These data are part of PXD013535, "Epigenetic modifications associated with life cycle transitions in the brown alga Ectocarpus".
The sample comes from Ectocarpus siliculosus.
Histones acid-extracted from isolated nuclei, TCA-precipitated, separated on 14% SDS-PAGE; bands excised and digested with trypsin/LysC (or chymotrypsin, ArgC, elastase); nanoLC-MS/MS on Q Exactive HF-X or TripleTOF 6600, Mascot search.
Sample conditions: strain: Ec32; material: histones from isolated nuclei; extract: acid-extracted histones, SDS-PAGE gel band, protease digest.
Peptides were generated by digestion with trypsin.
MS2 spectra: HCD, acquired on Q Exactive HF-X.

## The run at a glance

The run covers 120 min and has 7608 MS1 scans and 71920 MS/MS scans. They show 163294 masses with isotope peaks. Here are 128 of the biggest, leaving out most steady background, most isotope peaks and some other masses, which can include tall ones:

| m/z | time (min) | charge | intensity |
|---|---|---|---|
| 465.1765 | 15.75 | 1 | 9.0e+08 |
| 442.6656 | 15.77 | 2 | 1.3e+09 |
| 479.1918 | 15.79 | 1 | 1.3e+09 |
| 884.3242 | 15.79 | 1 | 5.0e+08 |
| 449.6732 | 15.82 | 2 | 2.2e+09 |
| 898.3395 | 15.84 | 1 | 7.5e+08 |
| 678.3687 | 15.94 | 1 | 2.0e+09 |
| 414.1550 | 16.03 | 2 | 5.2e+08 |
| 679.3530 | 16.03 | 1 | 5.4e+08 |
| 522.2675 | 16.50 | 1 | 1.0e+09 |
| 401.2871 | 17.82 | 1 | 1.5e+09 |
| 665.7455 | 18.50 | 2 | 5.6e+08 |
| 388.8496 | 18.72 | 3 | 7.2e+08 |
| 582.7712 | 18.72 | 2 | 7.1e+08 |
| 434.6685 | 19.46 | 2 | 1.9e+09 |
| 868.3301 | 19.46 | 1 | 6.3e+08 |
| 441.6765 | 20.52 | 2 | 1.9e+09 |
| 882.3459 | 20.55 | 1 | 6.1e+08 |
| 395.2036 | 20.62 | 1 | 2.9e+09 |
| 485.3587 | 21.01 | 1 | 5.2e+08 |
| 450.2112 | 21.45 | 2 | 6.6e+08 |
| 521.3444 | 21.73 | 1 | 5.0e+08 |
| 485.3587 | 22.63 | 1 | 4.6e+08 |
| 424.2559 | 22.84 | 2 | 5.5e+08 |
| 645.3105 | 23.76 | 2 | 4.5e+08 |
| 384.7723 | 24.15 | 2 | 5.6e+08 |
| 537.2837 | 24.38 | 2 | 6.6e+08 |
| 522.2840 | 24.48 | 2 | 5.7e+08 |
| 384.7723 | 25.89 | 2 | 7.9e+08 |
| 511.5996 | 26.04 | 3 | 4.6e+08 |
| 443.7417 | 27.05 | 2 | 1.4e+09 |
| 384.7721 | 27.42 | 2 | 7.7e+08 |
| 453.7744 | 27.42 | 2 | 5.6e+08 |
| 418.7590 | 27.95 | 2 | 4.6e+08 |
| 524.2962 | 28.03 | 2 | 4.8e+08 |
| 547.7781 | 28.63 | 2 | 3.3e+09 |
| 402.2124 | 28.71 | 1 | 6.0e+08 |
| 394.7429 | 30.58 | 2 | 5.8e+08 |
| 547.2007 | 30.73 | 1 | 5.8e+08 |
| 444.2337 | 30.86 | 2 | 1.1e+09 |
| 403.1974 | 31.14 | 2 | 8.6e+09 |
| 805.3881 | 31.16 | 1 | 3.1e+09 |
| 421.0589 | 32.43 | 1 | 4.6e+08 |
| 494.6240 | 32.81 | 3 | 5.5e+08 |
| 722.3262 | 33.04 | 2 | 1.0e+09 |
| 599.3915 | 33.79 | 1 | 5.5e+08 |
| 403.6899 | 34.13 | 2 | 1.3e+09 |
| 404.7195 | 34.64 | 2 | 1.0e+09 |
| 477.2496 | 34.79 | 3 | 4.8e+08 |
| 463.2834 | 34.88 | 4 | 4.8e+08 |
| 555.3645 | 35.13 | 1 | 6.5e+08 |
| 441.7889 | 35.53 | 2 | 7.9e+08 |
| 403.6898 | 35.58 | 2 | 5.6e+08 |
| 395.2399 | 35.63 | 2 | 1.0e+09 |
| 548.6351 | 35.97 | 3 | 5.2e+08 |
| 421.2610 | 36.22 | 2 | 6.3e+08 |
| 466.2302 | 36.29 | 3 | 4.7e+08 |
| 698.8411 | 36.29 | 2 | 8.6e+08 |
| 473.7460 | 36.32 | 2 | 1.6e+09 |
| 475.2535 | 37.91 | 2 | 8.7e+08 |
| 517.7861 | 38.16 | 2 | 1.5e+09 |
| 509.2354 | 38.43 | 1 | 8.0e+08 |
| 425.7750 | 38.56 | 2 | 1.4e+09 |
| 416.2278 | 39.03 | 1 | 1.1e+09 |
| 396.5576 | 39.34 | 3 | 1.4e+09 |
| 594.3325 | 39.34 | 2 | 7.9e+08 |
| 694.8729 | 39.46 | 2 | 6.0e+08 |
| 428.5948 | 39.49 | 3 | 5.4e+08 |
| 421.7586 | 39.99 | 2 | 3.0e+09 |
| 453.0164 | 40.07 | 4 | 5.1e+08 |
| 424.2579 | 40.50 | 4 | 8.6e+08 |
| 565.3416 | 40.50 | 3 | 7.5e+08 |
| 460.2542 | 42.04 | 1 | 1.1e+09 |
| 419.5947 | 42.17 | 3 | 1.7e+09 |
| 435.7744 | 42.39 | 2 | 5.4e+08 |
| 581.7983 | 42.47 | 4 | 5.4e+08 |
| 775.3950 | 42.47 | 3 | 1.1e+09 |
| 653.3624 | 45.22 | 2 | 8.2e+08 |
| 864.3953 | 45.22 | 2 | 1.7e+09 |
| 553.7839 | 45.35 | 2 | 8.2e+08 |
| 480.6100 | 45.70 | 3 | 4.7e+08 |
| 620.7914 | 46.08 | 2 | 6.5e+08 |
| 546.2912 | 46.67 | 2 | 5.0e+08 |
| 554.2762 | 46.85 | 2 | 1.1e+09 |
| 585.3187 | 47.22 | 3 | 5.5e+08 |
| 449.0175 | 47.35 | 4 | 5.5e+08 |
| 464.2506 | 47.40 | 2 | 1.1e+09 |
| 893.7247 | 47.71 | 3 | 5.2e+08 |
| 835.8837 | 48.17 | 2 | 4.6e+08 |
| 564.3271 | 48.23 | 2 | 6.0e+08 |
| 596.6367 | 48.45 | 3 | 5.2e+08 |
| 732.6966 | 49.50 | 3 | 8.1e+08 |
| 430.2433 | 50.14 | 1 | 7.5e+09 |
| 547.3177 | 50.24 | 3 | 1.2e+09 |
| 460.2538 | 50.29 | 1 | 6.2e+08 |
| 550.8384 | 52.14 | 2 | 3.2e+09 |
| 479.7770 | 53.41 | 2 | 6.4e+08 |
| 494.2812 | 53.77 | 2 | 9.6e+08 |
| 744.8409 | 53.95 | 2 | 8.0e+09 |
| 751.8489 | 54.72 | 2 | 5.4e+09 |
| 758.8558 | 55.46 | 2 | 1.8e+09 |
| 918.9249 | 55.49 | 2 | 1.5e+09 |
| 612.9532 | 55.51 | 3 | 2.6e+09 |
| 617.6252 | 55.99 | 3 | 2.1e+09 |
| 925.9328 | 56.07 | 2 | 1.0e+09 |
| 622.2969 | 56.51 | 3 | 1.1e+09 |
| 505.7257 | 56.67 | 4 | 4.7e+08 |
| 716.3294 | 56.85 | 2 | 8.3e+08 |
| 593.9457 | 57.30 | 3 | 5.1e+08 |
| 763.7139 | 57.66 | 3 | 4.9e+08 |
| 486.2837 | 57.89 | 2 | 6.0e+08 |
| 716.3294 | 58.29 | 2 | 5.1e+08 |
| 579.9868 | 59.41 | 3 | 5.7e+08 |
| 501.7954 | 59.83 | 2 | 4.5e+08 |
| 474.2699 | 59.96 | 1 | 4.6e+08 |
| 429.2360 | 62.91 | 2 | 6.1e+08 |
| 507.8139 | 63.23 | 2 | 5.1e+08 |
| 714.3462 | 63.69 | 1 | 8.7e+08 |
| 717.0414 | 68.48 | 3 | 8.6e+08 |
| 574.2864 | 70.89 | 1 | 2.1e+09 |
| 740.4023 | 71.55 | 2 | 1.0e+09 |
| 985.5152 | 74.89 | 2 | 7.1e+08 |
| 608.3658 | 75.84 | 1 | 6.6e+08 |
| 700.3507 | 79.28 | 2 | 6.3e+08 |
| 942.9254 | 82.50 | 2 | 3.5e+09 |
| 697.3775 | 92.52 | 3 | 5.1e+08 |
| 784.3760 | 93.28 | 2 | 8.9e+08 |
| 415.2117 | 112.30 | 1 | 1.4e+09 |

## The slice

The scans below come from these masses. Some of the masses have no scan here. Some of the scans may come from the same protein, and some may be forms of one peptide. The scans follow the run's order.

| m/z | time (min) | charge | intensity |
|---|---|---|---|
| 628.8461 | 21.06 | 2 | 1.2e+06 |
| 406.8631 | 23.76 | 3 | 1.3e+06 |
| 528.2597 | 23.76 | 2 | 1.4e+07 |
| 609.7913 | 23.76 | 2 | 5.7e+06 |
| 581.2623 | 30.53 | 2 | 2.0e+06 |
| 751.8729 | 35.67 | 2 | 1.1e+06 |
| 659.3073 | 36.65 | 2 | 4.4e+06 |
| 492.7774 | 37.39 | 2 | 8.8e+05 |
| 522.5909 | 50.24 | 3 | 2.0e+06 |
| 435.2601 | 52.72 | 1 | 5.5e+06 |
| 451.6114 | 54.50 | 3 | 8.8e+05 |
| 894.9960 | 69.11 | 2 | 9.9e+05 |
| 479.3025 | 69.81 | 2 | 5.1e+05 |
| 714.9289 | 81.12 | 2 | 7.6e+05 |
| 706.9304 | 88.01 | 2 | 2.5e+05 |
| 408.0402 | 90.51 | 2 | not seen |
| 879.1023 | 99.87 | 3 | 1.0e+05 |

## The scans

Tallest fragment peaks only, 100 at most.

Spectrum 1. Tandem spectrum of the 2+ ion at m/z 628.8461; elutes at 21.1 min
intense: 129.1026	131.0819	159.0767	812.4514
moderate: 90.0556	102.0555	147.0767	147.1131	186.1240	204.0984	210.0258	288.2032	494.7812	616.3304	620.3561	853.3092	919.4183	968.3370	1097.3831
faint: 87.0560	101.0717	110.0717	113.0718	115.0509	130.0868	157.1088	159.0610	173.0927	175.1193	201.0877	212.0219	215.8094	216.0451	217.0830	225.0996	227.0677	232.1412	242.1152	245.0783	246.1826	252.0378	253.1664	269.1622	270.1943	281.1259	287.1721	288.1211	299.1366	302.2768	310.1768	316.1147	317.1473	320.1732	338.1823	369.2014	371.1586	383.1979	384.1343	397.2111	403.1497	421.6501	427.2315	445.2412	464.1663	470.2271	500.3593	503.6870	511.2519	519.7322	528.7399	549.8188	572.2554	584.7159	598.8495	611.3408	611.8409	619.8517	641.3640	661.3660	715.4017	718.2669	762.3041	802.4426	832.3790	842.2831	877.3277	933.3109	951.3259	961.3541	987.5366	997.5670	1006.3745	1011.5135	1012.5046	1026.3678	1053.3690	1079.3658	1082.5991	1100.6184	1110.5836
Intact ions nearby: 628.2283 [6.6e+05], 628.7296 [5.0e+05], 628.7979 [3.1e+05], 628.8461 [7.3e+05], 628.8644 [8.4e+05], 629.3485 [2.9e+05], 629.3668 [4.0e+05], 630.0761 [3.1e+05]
Peak labels:
147.1131  y1 +K
246.1826  y2 +V
616.3304  y6
715.4017  y7 +V
812.4514  y8 +P
997.5670  y10 +GK
549.8188  y11^2 +T
159.0767  b2 +GT
317.1473  b4 +TG
445.2412  b5 +K
641.3640  b7 +PV
1011.5135  b11
1110.5836  b12 +V
129.1026  y1-H2O
130.0868  y1-NH3
242.1152  b3-H2O
299.1366  b4-H2O
427.2315  b5-H2O
131.0819  a2
269.1622  int. TGK-H2O
287.1721  int. TGK
371.1586  int. PGSE
470.2271  int. PGSEV
102.0555  immonium E
Ranking:
1. GTTGKPVPGSEVK 99%
Source protein: Long chain acyl-CoA synthetase (LACS, D7FZ64)

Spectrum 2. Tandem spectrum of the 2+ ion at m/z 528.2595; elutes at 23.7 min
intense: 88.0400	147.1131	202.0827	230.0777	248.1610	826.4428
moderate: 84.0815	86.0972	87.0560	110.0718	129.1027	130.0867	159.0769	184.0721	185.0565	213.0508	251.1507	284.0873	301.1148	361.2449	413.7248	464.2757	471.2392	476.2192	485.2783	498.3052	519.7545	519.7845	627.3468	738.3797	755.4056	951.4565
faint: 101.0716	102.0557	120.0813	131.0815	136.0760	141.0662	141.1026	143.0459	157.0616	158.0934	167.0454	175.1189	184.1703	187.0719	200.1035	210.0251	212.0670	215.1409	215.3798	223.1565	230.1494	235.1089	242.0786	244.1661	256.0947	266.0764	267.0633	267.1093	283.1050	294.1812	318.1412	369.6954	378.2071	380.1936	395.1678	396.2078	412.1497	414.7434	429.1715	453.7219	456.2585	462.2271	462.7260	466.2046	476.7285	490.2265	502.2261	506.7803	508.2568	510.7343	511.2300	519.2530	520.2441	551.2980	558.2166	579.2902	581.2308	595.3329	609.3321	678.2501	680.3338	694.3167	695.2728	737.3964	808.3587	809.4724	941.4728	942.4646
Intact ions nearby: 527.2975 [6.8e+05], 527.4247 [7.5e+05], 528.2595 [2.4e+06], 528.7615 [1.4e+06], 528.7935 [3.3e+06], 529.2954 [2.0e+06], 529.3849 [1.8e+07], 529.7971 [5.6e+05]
Peak labels:
147.1131  y1 +K
248.1610  y2 +T
361.2449  y3 +L
498.3052  y4 +H
627.3468  y5 +E
755.4056  y6 +Q
378.2071  y6^2
826.4428  y7 +A
413.7248  y7^2
941.4728  y8 +D
471.2392  y8^2
230.0777  b2 +ND
301.1148  b3 +A
429.1715  b4 +Q
558.2166  b5 +E
695.2728  b6 +H
808.3587  b7 +L
129.1027  y1-H2O
130.0867  y1-NH3
230.1494  y2-H2O
609.3321  y5-H2O
737.3964  y6-H2O
738.3797  y6-NH3
369.6954  y6-NH3^2
462.7260  y8-NH3^2
212.0670  b2-H2O
213.0508  b2-NH3
283.1050  b3-H2O
284.0873  b3-NH3
412.1497  b4-NH3
678.2501  b6-NH3
87.0560  a1
202.0827  a2
519.2530  prec-H2O^2
159.0769  int. DA-CO
187.0719  int. DA
200.1035  int. AQ
215.1409  int. LT
223.1565  int. HL-CO
251.1507  int. HL
267.1093  int. EH
380.1936  int. EHL
395.1678  int. QEH
466.2046  int. AQEH
84.0815  immonium K-NH3
86.0972  immonium L/I
88.0400  immonium D
101.0716  immonium Q
102.0557  immonium E
110.0718  immonium H
Ranking:
1. NDAQEHLTK 99%
Source protein: Extrinsic protein in photosystem II (Esi_0099_0089, D8LUC2)

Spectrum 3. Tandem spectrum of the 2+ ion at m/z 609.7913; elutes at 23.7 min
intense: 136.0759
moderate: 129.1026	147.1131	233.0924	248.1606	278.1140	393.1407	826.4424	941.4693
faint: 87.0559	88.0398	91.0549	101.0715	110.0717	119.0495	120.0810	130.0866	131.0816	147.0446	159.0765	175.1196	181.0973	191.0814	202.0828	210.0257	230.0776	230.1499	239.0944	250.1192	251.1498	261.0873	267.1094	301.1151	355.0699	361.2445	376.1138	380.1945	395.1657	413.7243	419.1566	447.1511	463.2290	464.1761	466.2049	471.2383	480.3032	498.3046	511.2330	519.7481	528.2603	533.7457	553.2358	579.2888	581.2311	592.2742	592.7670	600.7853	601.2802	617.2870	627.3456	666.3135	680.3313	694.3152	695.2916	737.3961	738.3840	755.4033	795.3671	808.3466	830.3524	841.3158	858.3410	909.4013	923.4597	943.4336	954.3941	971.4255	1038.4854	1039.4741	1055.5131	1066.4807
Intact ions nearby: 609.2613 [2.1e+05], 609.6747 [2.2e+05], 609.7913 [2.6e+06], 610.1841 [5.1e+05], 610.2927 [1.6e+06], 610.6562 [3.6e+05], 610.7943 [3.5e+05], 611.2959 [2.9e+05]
Relative to scan 2, the neutral mass is about 163.06 Da heavier. The two peak together, so the shorter may have broken off the longer in the ion source. Shared peaks include that scan's y3, y4, y5, y6, y7, y7^2, y8 and y8^2. Shifted by that mass: that scan's b2 to 393.1407 (b3 here), b3 to 464.1761 (b4 here), b6 to 858.3410 (b7 here), b7 to 971.4255 (b8 here).
Peak labels:
147.1131  y1 +K
248.1606  y2 +T
361.2445  y3 +L
498.3046  y4 +H
627.3456  y5 +E
755.4033  y6 +Q
826.4424  y7 +A
413.7243  y7^2
941.4693  y8 +D
471.2383  y8^2
1055.5131  y9 +N
528.2603  y9^2
278.1140  b2 +YN
393.1407  b3 +D
464.1761  b4 +A
858.3410  b7 +QEH
971.4255  b8 +L
129.1026  y1-H2O
130.0866  y1-NH3
230.1499  y2-H2O
737.3961  y6-H2O
738.3840  y6-NH3
923.4597  y8-H2O
1038.4854  y9-NH3
519.7481  y9-NH3^2
261.0873  b2-NH3
376.1138  b3-NH3
447.1511  b4-NH3
841.3158  b7-NH3
954.3941  b8-NH3
250.1192  a2
943.4336  a8
600.7853  prec-H2O^2
601.2802  prec-NH3^2
202.0828  int. ND-CO
230.0776  int. ND
251.1498  int. HL
267.1094  int. EH
301.1151  int. NDA
380.1945  int. EHL
395.1657  int. QEH
466.2049  int. AQEH
87.0559  immonium N
88.0398  immonium D
101.0715  immonium Q
110.0717  immonium H
136.0759  immonium Y
Ranking:
1. YNDAQEHLTK 99%
Source protein: Extrinsic protein in photosystem II (Esi_0099_0089, D8LUC2)

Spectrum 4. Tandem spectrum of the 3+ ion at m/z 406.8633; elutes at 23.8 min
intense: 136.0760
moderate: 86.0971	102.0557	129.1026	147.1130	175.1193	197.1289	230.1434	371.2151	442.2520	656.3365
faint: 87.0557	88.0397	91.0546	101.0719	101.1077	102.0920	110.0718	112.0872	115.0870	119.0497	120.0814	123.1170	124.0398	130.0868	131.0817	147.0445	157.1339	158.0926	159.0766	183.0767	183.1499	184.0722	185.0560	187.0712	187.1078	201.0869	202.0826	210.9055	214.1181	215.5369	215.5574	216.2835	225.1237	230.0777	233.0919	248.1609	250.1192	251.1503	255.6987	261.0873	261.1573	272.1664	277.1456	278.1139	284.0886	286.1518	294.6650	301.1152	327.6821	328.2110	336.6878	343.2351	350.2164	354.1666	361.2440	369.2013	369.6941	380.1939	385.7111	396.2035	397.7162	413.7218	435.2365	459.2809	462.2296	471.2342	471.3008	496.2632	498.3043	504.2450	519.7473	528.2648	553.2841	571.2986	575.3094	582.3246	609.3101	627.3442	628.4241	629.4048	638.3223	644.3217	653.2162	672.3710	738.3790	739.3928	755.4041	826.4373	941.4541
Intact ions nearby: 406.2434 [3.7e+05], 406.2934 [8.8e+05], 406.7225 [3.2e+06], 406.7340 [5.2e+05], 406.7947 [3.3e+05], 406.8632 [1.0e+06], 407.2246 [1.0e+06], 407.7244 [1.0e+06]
The same neutral mass as scan 3, in a different charge state and at about the same time. The peaks in common include scan 3's y4, y5, y6, y7, y7^2, y8, y8^2 and y9^2.
Peak labels:
147.1130  y1 +K
248.1609  y2 +T
361.2440  y3 +L
498.3043  y4 +H
627.3442  y5 +E
755.4041  y6 +Q
826.4373  y7 +A
413.7218  y7^2
941.4541  y8 +D
471.2342  y8^2
528.2648  y9^2 +N
278.1139  b2 +YN
129.1026  y1-H2O
130.0868  y1-NH3
343.2351  y3-H2O
738.3790  y6-NH3
369.2013  y6-H2O^2
369.6941  y6-NH3^2
462.2296  y8-H2O^2
519.7473  y9-NH3^2
261.0873  b2-NH3
250.1192  a2
301.1152  int. NDA
380.1939  int. EHL
86.0971  immonium L/I
87.0557  immonium N
88.0397  immonium D
101.0719  immonium Q
101.1077  immonium K
102.0557  immonium E
110.0718  immonium H
136.0760  immonium Y
Ranking:
1. YNDAQEHLTK 99%
Source protein: Extrinsic protein in photosystem II (Esi_0099_0089, D8LUC2)

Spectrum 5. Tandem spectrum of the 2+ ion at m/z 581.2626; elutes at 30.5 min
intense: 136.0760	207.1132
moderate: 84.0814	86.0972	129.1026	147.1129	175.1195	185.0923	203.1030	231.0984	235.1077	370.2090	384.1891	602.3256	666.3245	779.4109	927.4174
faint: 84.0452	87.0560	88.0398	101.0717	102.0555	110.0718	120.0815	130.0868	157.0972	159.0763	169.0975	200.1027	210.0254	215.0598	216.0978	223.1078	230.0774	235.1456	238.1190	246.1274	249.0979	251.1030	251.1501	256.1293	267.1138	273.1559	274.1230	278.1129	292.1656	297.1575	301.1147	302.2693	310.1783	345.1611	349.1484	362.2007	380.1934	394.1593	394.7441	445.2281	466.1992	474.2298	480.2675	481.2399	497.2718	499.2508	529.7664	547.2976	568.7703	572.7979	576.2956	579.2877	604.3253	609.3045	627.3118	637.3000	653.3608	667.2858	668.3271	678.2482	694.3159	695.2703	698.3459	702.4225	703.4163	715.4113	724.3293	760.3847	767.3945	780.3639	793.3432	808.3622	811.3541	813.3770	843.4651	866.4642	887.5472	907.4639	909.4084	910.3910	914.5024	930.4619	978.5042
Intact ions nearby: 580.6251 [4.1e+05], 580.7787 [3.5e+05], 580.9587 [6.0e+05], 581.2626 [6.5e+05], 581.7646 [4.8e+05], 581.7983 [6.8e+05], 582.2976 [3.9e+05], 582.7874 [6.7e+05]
Peak labels:
370.2090  y3 +HLT
499.2508  y4 +E
627.3118  y5 +Q
698.3459  y6 +A
813.3770  y7 +D
927.4174  y8 +N
235.1077  b2 +AY
349.1484  b3 +N
102.0555  y1-H2O
481.2399  y4-H2O
609.3045  y5-H2O
909.4084  y8-H2O
910.3910  y8-NH3
207.1132  a2
301.1147  int. NDA
380.1934  int. EHL
84.0452  immonium E-H2O
86.0972  immonium L/I
87.0560  immonium N
88.0398  immonium D
101.0717  immonium Q
110.0718  immonium H
136.0760  immonium Y
Ranking:
1. AYNDAQEHLT 99%
Source protein: Extrinsic protein in photosystem II (Esi_0099_0089, D8LUC2)

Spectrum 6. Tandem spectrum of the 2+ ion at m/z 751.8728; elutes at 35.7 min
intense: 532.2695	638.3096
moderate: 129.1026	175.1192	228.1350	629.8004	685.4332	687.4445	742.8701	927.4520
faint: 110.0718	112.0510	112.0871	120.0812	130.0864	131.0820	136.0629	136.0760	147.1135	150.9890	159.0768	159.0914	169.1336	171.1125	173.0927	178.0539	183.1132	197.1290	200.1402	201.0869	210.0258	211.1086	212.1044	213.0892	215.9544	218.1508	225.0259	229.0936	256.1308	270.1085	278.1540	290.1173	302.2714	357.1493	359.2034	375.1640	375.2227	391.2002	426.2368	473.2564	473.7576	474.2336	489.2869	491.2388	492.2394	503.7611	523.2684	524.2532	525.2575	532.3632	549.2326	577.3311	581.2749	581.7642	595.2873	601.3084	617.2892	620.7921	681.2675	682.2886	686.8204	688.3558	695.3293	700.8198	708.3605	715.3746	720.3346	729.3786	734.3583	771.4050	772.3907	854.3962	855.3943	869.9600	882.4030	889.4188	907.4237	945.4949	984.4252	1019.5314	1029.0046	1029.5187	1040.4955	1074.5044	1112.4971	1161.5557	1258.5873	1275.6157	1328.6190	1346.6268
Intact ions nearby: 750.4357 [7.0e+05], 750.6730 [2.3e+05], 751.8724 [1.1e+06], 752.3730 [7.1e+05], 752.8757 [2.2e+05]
Peak labels: nothing assigned
Ranking: no confident match

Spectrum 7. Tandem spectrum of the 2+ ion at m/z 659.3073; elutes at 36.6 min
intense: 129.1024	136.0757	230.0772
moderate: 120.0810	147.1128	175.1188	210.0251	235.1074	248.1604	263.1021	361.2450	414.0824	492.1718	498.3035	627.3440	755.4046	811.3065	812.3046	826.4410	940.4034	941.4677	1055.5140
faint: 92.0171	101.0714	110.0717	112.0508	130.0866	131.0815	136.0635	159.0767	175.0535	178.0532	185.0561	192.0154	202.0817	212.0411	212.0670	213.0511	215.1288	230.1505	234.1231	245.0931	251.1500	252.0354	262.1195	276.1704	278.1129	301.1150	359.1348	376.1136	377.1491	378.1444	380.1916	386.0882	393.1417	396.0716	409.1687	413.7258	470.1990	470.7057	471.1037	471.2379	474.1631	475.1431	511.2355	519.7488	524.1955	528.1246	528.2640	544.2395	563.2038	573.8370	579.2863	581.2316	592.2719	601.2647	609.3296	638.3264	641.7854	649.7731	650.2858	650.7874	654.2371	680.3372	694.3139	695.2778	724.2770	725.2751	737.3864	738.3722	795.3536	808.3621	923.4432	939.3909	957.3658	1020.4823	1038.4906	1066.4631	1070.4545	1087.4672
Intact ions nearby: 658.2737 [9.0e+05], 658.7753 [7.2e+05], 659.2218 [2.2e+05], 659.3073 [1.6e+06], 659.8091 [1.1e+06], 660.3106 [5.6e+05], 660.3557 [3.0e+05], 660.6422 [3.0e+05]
Relative to scan 4, the neutral mass is about 99.03 Da heavier. Shared peaks include that scan's y4, y5, y6, y7, y7^2, y8, y8^2 and y9^2. Shifted by that mass: that scan's b2 to 377.1491 (b3 here).
Peak labels:
147.1128  y1 +K
248.1604  y2 +T
361.2450  y3 +L
498.3035  y4 +H
627.3440  y5 +E
755.4046  y6 +Q
826.4410  y7 +A
413.7258  y7^2
941.4677  y8 +D
471.2379  y8^2
1055.5140  y9 +N
528.2640  y9^2
263.1021  b2 +[Formyl]-AY
377.1491  b3 +N
492.1718  b4 +D
563.2038  b5 +A
957.3658  b8 +QEH
1070.4545  b9 +L
129.1024  y1-H2O
130.0866  y1-NH3
230.1505  y2-H2O
609.3296  y5-H2O
738.3722  y6-NH3
1038.4906  y9-NH3
519.7488  y9-NH3^2
245.0931  b2-H2O
359.1348  b3-H2O
474.1631  b4-H2O
475.1431  b4-NH3
235.1074  a2
650.7874  prec-NH3^2
202.0817  int. ND-CO
230.0772  int. ND
251.1500  int. HL
278.1129  int. YN
301.1150  int. NDA
380.1916  int. EHL
393.1417  int. YND
101.0714  immonium Q
110.0717  immonium H
136.0757  immonium Y
Ranking:
1. [Formyl]-AYNDAQEHLTK 60%
2. other 40%
Source protein: Extrinsic protein in photosystem II (Esi_0099_0089, D8LUC2), if the peptide is right

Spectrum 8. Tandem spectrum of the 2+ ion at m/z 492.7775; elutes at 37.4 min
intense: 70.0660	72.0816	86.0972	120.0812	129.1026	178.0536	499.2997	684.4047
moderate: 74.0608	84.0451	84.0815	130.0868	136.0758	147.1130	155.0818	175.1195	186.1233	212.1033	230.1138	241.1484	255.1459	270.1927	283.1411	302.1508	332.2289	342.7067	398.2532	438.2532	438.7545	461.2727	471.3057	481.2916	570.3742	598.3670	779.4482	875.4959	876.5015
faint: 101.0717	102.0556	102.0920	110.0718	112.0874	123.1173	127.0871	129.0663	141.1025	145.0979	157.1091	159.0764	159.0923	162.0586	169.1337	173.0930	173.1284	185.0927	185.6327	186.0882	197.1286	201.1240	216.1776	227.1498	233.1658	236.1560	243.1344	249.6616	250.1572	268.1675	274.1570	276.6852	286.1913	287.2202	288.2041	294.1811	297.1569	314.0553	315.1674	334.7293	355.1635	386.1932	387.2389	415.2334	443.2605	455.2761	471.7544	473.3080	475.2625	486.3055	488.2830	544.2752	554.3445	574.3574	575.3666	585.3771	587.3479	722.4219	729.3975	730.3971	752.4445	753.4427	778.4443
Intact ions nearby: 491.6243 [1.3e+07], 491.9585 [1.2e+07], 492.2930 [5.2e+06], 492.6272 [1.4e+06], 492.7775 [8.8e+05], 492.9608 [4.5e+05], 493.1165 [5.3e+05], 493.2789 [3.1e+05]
Peak labels:
175.1195  y1 +R
288.2041  y2 +L
488.2830  y4 +AE
587.3479  y5 +V
294.1811  y5^2
684.4047  y6 +P
342.7067  y6^2
129.0663  b2 +GA
230.1138  b3 +T
157.1091  y1-H2O
212.1033  b3-H2O
283.1411  b4-H2O
101.0717  a2
268.1675  int. APV
70.0660  immonium P
72.0816  immonium V
74.0608  immonium T
84.0451  immonium E-H2O
86.0972  immonium L/I
102.0556  immonium E
112.0874  immonium R-NH3
Ranking:
1. GATAPVAELR 99%
Source protein: Long chain acyl-CoA synthetase (LACS, D7FZ64)
Likely also present: RLQTVPGFIEGKK, 3+, precursor 491.62. Ions: y1 147.1130, b2 270.1927, y3 332.2289, b3 398.2532, y4 461.2727, b4 499.2997, y5 574.3574, b5 598.3670, b7 752.4445, y7 778.4443, y8 875.4959

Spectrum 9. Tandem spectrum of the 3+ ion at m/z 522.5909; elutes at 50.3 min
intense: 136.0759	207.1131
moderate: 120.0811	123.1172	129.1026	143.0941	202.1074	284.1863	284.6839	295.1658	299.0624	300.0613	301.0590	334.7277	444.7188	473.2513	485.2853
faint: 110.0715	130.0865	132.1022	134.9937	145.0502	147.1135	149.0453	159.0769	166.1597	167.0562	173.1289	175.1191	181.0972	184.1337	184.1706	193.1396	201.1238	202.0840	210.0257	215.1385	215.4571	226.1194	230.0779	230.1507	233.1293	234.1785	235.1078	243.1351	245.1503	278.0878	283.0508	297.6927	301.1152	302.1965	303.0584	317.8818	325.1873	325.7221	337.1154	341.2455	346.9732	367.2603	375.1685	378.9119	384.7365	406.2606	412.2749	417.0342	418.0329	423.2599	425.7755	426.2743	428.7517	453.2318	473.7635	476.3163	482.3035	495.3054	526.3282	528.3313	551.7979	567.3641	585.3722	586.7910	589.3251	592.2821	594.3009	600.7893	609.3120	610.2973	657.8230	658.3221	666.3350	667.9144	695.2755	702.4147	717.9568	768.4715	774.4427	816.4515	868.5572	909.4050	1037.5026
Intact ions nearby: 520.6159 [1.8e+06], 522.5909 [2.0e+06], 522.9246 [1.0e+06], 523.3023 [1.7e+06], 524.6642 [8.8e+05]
Peak labels:
132.1022  y1 +L
295.1658  y2 +Y
423.2599  y3 +K
551.7979  y9^2
609.3120  y10^2 +D
666.3350  y11^2 +N
235.1078  b2 +AY
657.8230  y11-NH3^2
207.1131  a2
301.1152  int. NDA
110.0715  immonium H
136.0759  immonium Y
658.3221  y11-NH3^2 M+1
Ranking:
1. AYNDAQEHLTKYL 75%
2. other 25%
Source protein: Extrinsic protein in photosystem II (Esi_0099_0089, D8LUC2), if the peptide is right

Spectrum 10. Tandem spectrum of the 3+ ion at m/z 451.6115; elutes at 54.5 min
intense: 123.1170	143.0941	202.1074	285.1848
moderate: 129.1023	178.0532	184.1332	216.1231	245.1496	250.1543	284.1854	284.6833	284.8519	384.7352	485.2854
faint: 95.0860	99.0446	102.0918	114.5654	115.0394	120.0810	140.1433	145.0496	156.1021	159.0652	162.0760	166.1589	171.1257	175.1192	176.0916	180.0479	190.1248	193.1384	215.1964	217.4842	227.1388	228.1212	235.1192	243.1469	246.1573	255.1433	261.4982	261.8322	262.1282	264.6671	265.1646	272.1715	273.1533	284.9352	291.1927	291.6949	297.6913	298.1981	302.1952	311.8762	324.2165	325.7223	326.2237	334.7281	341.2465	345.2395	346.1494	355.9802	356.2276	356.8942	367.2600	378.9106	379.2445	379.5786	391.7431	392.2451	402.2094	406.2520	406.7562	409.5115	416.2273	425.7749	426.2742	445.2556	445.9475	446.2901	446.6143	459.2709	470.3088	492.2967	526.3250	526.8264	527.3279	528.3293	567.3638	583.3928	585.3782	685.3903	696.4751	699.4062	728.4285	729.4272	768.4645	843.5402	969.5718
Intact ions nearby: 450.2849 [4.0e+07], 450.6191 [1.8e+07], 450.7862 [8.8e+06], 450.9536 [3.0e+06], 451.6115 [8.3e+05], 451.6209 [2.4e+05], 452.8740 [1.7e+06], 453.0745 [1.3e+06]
Peak labels:
175.1192  y1 +R
272.1715  y2 +P
470.3088  y4 +VV
583.3928  y5 +I
696.4751  y6 +L
843.5402  y7 +F
255.1433  y2-NH3
120.0810  immonium F
Ranking:
1. FKPHFLIVVPR 90%
Source protein: Long chain acyl-CoA synthetase (LACS, D7FZ64)

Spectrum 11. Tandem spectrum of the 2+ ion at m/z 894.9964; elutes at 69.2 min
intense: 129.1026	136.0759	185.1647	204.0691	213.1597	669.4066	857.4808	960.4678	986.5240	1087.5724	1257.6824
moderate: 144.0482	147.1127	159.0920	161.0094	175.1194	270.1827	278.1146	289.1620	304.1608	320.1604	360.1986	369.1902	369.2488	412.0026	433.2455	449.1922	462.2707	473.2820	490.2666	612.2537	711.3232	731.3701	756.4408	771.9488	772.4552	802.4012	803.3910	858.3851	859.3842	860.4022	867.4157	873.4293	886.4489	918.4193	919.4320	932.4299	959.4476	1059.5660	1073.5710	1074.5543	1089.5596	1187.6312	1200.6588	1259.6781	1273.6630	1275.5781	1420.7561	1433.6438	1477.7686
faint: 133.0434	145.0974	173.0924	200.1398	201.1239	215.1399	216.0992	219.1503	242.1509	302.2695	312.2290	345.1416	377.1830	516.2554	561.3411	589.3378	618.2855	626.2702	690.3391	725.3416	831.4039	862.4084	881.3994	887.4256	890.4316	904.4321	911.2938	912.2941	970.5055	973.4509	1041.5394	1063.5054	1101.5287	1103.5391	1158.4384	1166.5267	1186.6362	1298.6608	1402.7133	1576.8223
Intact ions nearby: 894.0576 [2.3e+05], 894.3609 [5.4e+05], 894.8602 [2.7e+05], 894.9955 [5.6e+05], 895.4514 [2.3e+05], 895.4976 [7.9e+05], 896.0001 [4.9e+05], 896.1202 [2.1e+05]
Peak labels:
175.1194  y1 +R
289.1620  y2 +N
360.1986  y3 +A
473.2820  y4 +I
669.4066  y6 +PV
756.4408  y7 +S
857.4808  y8 +T
986.5240  y9 +E
1087.5724  y10 +T
1200.6588  y11 +L
1257.6824  y12 +G
1420.7561  y13 +Y
1477.7686  y14 +G
1576.8223  y15 +V
213.1597  b2 +VL
312.2290  b3 +V
369.2488  b4 +G
589.3378  b6 +YG
1402.7133  y13-H2O
185.1647  a2
561.3411  a6
215.1399  int. LT
270.1827  int. LVG
278.1146  int. GYG
320.1604  int. VGY
377.1830  int. VGYG
433.2455  int. LVGY
136.0759  immonium Y
Ranking:
1. VLVGYGLTETSPVIANR 99%
Source protein: Long chain acyl-CoA synthetase (LACS, D7FZ64)

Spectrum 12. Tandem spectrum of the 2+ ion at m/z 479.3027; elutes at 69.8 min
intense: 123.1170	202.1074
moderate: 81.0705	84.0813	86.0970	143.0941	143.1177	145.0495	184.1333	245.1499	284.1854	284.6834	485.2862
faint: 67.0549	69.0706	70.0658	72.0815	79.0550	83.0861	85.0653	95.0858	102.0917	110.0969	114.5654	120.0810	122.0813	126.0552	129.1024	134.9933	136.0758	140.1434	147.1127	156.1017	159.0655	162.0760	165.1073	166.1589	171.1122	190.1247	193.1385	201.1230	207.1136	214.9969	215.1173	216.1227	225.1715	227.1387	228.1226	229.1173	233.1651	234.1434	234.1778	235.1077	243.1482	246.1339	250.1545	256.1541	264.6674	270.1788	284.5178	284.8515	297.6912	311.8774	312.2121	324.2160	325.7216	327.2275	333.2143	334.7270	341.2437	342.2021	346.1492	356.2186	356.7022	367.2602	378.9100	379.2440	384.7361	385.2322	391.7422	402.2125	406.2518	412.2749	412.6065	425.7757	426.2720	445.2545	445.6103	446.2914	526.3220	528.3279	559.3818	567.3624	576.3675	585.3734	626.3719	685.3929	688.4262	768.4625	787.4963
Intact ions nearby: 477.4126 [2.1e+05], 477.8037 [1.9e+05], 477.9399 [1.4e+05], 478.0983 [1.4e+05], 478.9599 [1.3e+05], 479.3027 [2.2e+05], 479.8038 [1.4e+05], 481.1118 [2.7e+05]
Peak labels:
147.1127  y1 +K
234.1434  y2 +S
333.2143  y3 +V
446.2914  y4 +L
559.3818  y5 +L
688.4262  y6 +E
787.4963  y7 +V
171.1122  b2 +GL
270.1788  b3 +V
129.1024  y1-H2O
143.1177  a2
72.0815  immonium V
84.0813  immonium K-NH3
86.0970  immonium L/I
Ranking:
1. GLVELLVSK 90%
Source protein: Glutathione S-transferase (GST, D7G5G0)

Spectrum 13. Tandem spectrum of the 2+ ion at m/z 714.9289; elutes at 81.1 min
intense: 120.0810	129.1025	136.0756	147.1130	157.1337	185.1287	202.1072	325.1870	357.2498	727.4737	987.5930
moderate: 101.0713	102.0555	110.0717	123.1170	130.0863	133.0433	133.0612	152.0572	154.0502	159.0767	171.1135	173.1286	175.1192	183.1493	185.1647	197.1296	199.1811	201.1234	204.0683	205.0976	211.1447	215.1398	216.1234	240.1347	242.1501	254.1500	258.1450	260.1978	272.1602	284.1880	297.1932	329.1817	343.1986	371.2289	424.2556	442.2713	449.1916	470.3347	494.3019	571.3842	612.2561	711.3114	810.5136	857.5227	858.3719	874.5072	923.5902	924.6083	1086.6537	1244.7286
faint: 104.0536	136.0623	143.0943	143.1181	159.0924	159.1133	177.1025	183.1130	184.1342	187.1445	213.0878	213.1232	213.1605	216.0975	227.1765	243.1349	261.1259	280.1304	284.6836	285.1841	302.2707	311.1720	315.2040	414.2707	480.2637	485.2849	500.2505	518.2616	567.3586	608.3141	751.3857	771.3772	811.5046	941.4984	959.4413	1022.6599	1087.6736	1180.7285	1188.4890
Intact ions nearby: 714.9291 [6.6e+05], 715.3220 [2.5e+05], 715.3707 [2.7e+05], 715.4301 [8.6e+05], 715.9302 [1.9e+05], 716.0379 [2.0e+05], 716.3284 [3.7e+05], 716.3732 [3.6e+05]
Peak labels:
147.1130  y1 +K
260.1978  y2 +L
357.2498  y3 +P
470.3347  y4 +L
571.3842  y5 +T
727.4737  y7 +GV
874.5072  y8 +M[Oxidation]
987.5930  y9 +L
494.3019  y9^2
1086.6537  y10 +V
1244.7286  y12 +SA
185.1287  b2 +AL
272.1602  b3 +S
343.1986  b4 +A
442.2713  b5 +V
129.1025  y1-H2O
130.0863  y1-NH3
810.5136  y8-CH4SO
923.5902  y9-CH4SO
1022.6599  y10-CH4SO
1180.7285  y12-CH4SO
254.1500  b3-H2O
325.1870  b4-H2O
424.2556  b5-H2O
157.1337  a2
315.2040  a4
414.2707  a5
240.1347  int. SAV-H2O
258.1450  int. SAV
371.2289  int. LSAV
104.0536  immonium M
Ranking:
1. ALSAVLM[Oxidation]GVTLPLK 99%
Source protein: Long chain acyl-CoA synthetase (LACS, D7FZ64)

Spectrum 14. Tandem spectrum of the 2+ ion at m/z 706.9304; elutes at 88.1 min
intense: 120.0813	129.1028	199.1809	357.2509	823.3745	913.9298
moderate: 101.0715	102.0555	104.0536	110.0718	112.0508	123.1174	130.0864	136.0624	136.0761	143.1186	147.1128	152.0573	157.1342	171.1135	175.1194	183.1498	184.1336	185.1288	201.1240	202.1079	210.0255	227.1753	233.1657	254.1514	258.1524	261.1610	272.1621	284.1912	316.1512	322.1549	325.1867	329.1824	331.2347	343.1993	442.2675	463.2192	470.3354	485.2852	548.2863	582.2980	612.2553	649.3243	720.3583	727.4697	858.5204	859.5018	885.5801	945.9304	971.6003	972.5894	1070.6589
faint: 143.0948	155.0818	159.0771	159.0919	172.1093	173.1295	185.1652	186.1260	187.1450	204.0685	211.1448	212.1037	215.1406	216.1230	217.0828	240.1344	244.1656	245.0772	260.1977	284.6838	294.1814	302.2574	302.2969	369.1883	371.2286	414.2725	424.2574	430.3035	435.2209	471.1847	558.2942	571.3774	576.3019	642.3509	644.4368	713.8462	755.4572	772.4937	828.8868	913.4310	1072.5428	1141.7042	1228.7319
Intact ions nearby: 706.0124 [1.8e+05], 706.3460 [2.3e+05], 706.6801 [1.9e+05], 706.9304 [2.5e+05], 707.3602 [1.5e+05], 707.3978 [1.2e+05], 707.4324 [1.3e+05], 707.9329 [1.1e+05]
Relative to scan 13, the neutral mass is about 16.00 Da lighter. Recurring here: that scan's b4, b5, y1, y2, y3, y4, y5 and y7. Moved by the same mass: that scan's y8 to 858.5204, y9 to 971.6003, y10 to 1070.6589, y12 to 1228.7319.
Peak labels:
147.1128  y1 +K
260.1977  y2 +L
357.2509  y3 +P
470.3354  y4 +L
571.3774  y5 +T
727.4697  y7 +GV
858.5204  y8 +M
971.6003  y9 +L
1070.6589  y10 +V
1141.7042  y11 +A
1228.7319  y12 +S
185.1288  b2 +AL
272.1621  b3 +S
343.1993  b4 +A
442.2675  b5 +V
129.1028  y1-H2O
130.0864  y1-NH3
254.1514  b3-H2O
325.1867  b4-H2O
424.2574  b5-H2O
157.1342  a2
244.1656  a3
414.2725  a5
371.2286  int. LSAV
104.0536  immonium M
Ranking:
1. ALSAVLMGVTLPLK 99%
Source protein: Long chain acyl-CoA synthetase (LACS, D7FZ64)

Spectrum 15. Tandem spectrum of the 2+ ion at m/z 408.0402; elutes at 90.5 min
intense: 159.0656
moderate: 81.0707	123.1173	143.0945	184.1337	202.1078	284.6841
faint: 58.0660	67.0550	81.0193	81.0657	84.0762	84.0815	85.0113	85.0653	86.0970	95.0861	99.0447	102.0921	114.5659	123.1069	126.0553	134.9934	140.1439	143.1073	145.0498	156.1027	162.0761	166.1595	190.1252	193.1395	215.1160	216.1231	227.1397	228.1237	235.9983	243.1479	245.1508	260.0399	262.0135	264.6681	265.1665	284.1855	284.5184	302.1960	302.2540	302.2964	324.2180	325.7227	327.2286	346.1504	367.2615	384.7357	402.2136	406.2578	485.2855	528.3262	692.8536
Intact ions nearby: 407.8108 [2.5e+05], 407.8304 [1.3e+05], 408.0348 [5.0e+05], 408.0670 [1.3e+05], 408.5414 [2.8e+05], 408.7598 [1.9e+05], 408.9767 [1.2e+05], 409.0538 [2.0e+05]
Peak labels: nothing assigned
Ranking: unassigned

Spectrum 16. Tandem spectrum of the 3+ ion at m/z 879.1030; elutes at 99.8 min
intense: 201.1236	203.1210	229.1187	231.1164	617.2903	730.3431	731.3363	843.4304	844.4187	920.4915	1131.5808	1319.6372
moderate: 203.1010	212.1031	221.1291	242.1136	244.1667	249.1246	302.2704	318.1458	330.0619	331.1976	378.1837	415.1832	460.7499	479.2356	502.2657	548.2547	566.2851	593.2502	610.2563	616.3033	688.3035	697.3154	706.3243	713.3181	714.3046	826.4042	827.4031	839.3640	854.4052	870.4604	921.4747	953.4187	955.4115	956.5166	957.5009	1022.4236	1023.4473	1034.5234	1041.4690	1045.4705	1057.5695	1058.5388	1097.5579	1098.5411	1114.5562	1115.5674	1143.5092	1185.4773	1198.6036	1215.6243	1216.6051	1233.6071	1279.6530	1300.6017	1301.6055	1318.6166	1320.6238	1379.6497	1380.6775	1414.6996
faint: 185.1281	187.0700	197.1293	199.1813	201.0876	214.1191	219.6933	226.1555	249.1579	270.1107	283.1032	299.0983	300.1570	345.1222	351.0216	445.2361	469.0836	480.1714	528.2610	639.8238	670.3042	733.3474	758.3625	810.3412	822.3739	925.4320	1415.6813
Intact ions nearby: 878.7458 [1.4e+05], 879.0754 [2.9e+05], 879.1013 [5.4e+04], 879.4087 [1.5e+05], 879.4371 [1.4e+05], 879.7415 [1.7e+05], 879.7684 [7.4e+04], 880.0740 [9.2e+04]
Peak labels:
920.4915  y8
460.7499  y8^2
1034.5234  y9 +N
1131.5808  y10 +P
566.2851  y10^2
639.8238  y11^2 +F
229.1187  b2 +DI
300.1570  b3 +A
415.1832  b4 +D
528.2610  b5 +L
1143.5092  b12
1114.5562  y10-NH3
925.4320  b10-H2O
201.1236  a2
Ranking:
1. DIADLDGGSVAEITFPNPNNLTSFK 90%
Source protein: UBC core domain-containing protein (Esi_0007_0140, D8LRS2)

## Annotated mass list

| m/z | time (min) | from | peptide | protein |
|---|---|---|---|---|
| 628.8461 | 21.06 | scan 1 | GTTGKPVPGSEVK | LACS |
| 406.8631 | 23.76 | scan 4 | YNDAQEHLTK | Extrinsic protein in photosystem II (D8LUC2) |
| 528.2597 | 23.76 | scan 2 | NDAQEHLTK | Extrinsic protein in photosystem II (D8LUC2) |
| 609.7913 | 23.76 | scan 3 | YNDAQEHLTK | Extrinsic protein in photosystem II (D8LUC2) |
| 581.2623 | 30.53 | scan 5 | AYNDAQEHLT | Extrinsic protein in photosystem II (D8LUC2) |
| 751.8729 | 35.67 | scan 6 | unlabelled | - |
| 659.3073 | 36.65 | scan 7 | [Formyl]-AYNDAQEHLTK (uncertain) | Extrinsic protein in photosystem II (D8LUC2), if the peptide is right |
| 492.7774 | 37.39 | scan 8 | GATAPVAELR | LACS |
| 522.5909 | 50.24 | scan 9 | AYNDAQEHLTKYL (uncertain) | Extrinsic protein in photosystem II (D8LUC2), if the peptide is right |
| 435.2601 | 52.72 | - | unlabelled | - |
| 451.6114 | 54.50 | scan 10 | FKPHFLIVVPR | LACS |
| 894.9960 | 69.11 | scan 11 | VLVGYGLTETSPVIANR | LACS |
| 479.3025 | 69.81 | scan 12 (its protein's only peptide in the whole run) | GLVELLVSK | GST (rests on one peptide) |
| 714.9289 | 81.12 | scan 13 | ALSAVLM[Oxidation]GVTLPLK | LACS |
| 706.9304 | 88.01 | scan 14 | ALSAVLMGVTLPLK | LACS |
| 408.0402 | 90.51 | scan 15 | unlabelled | - |
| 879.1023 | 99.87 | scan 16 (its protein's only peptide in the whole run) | DIADLDGGSVAEITFPNPNNLTSFK | UBC core domain-containing protein (D8LRS2) (rests on one peptide) |

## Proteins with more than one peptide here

- Scans 1, 8, 10, 11, 13 and 14: 5 peptides of Long chain acyl-CoA synthetase (LACS, D7FZ64). These scans cover residues 147-156, 334-344, 401-414, 458-474 and 482-494 of its 725 residues.
- Scans 2, 3, 4 and 5: 3 peptides of Extrinsic protein in photosystem II (Esi_0099_0089, D8LUC2). These scans cover residues 198-208 of its 213 residues. Scans 7 and 9 may belong here too.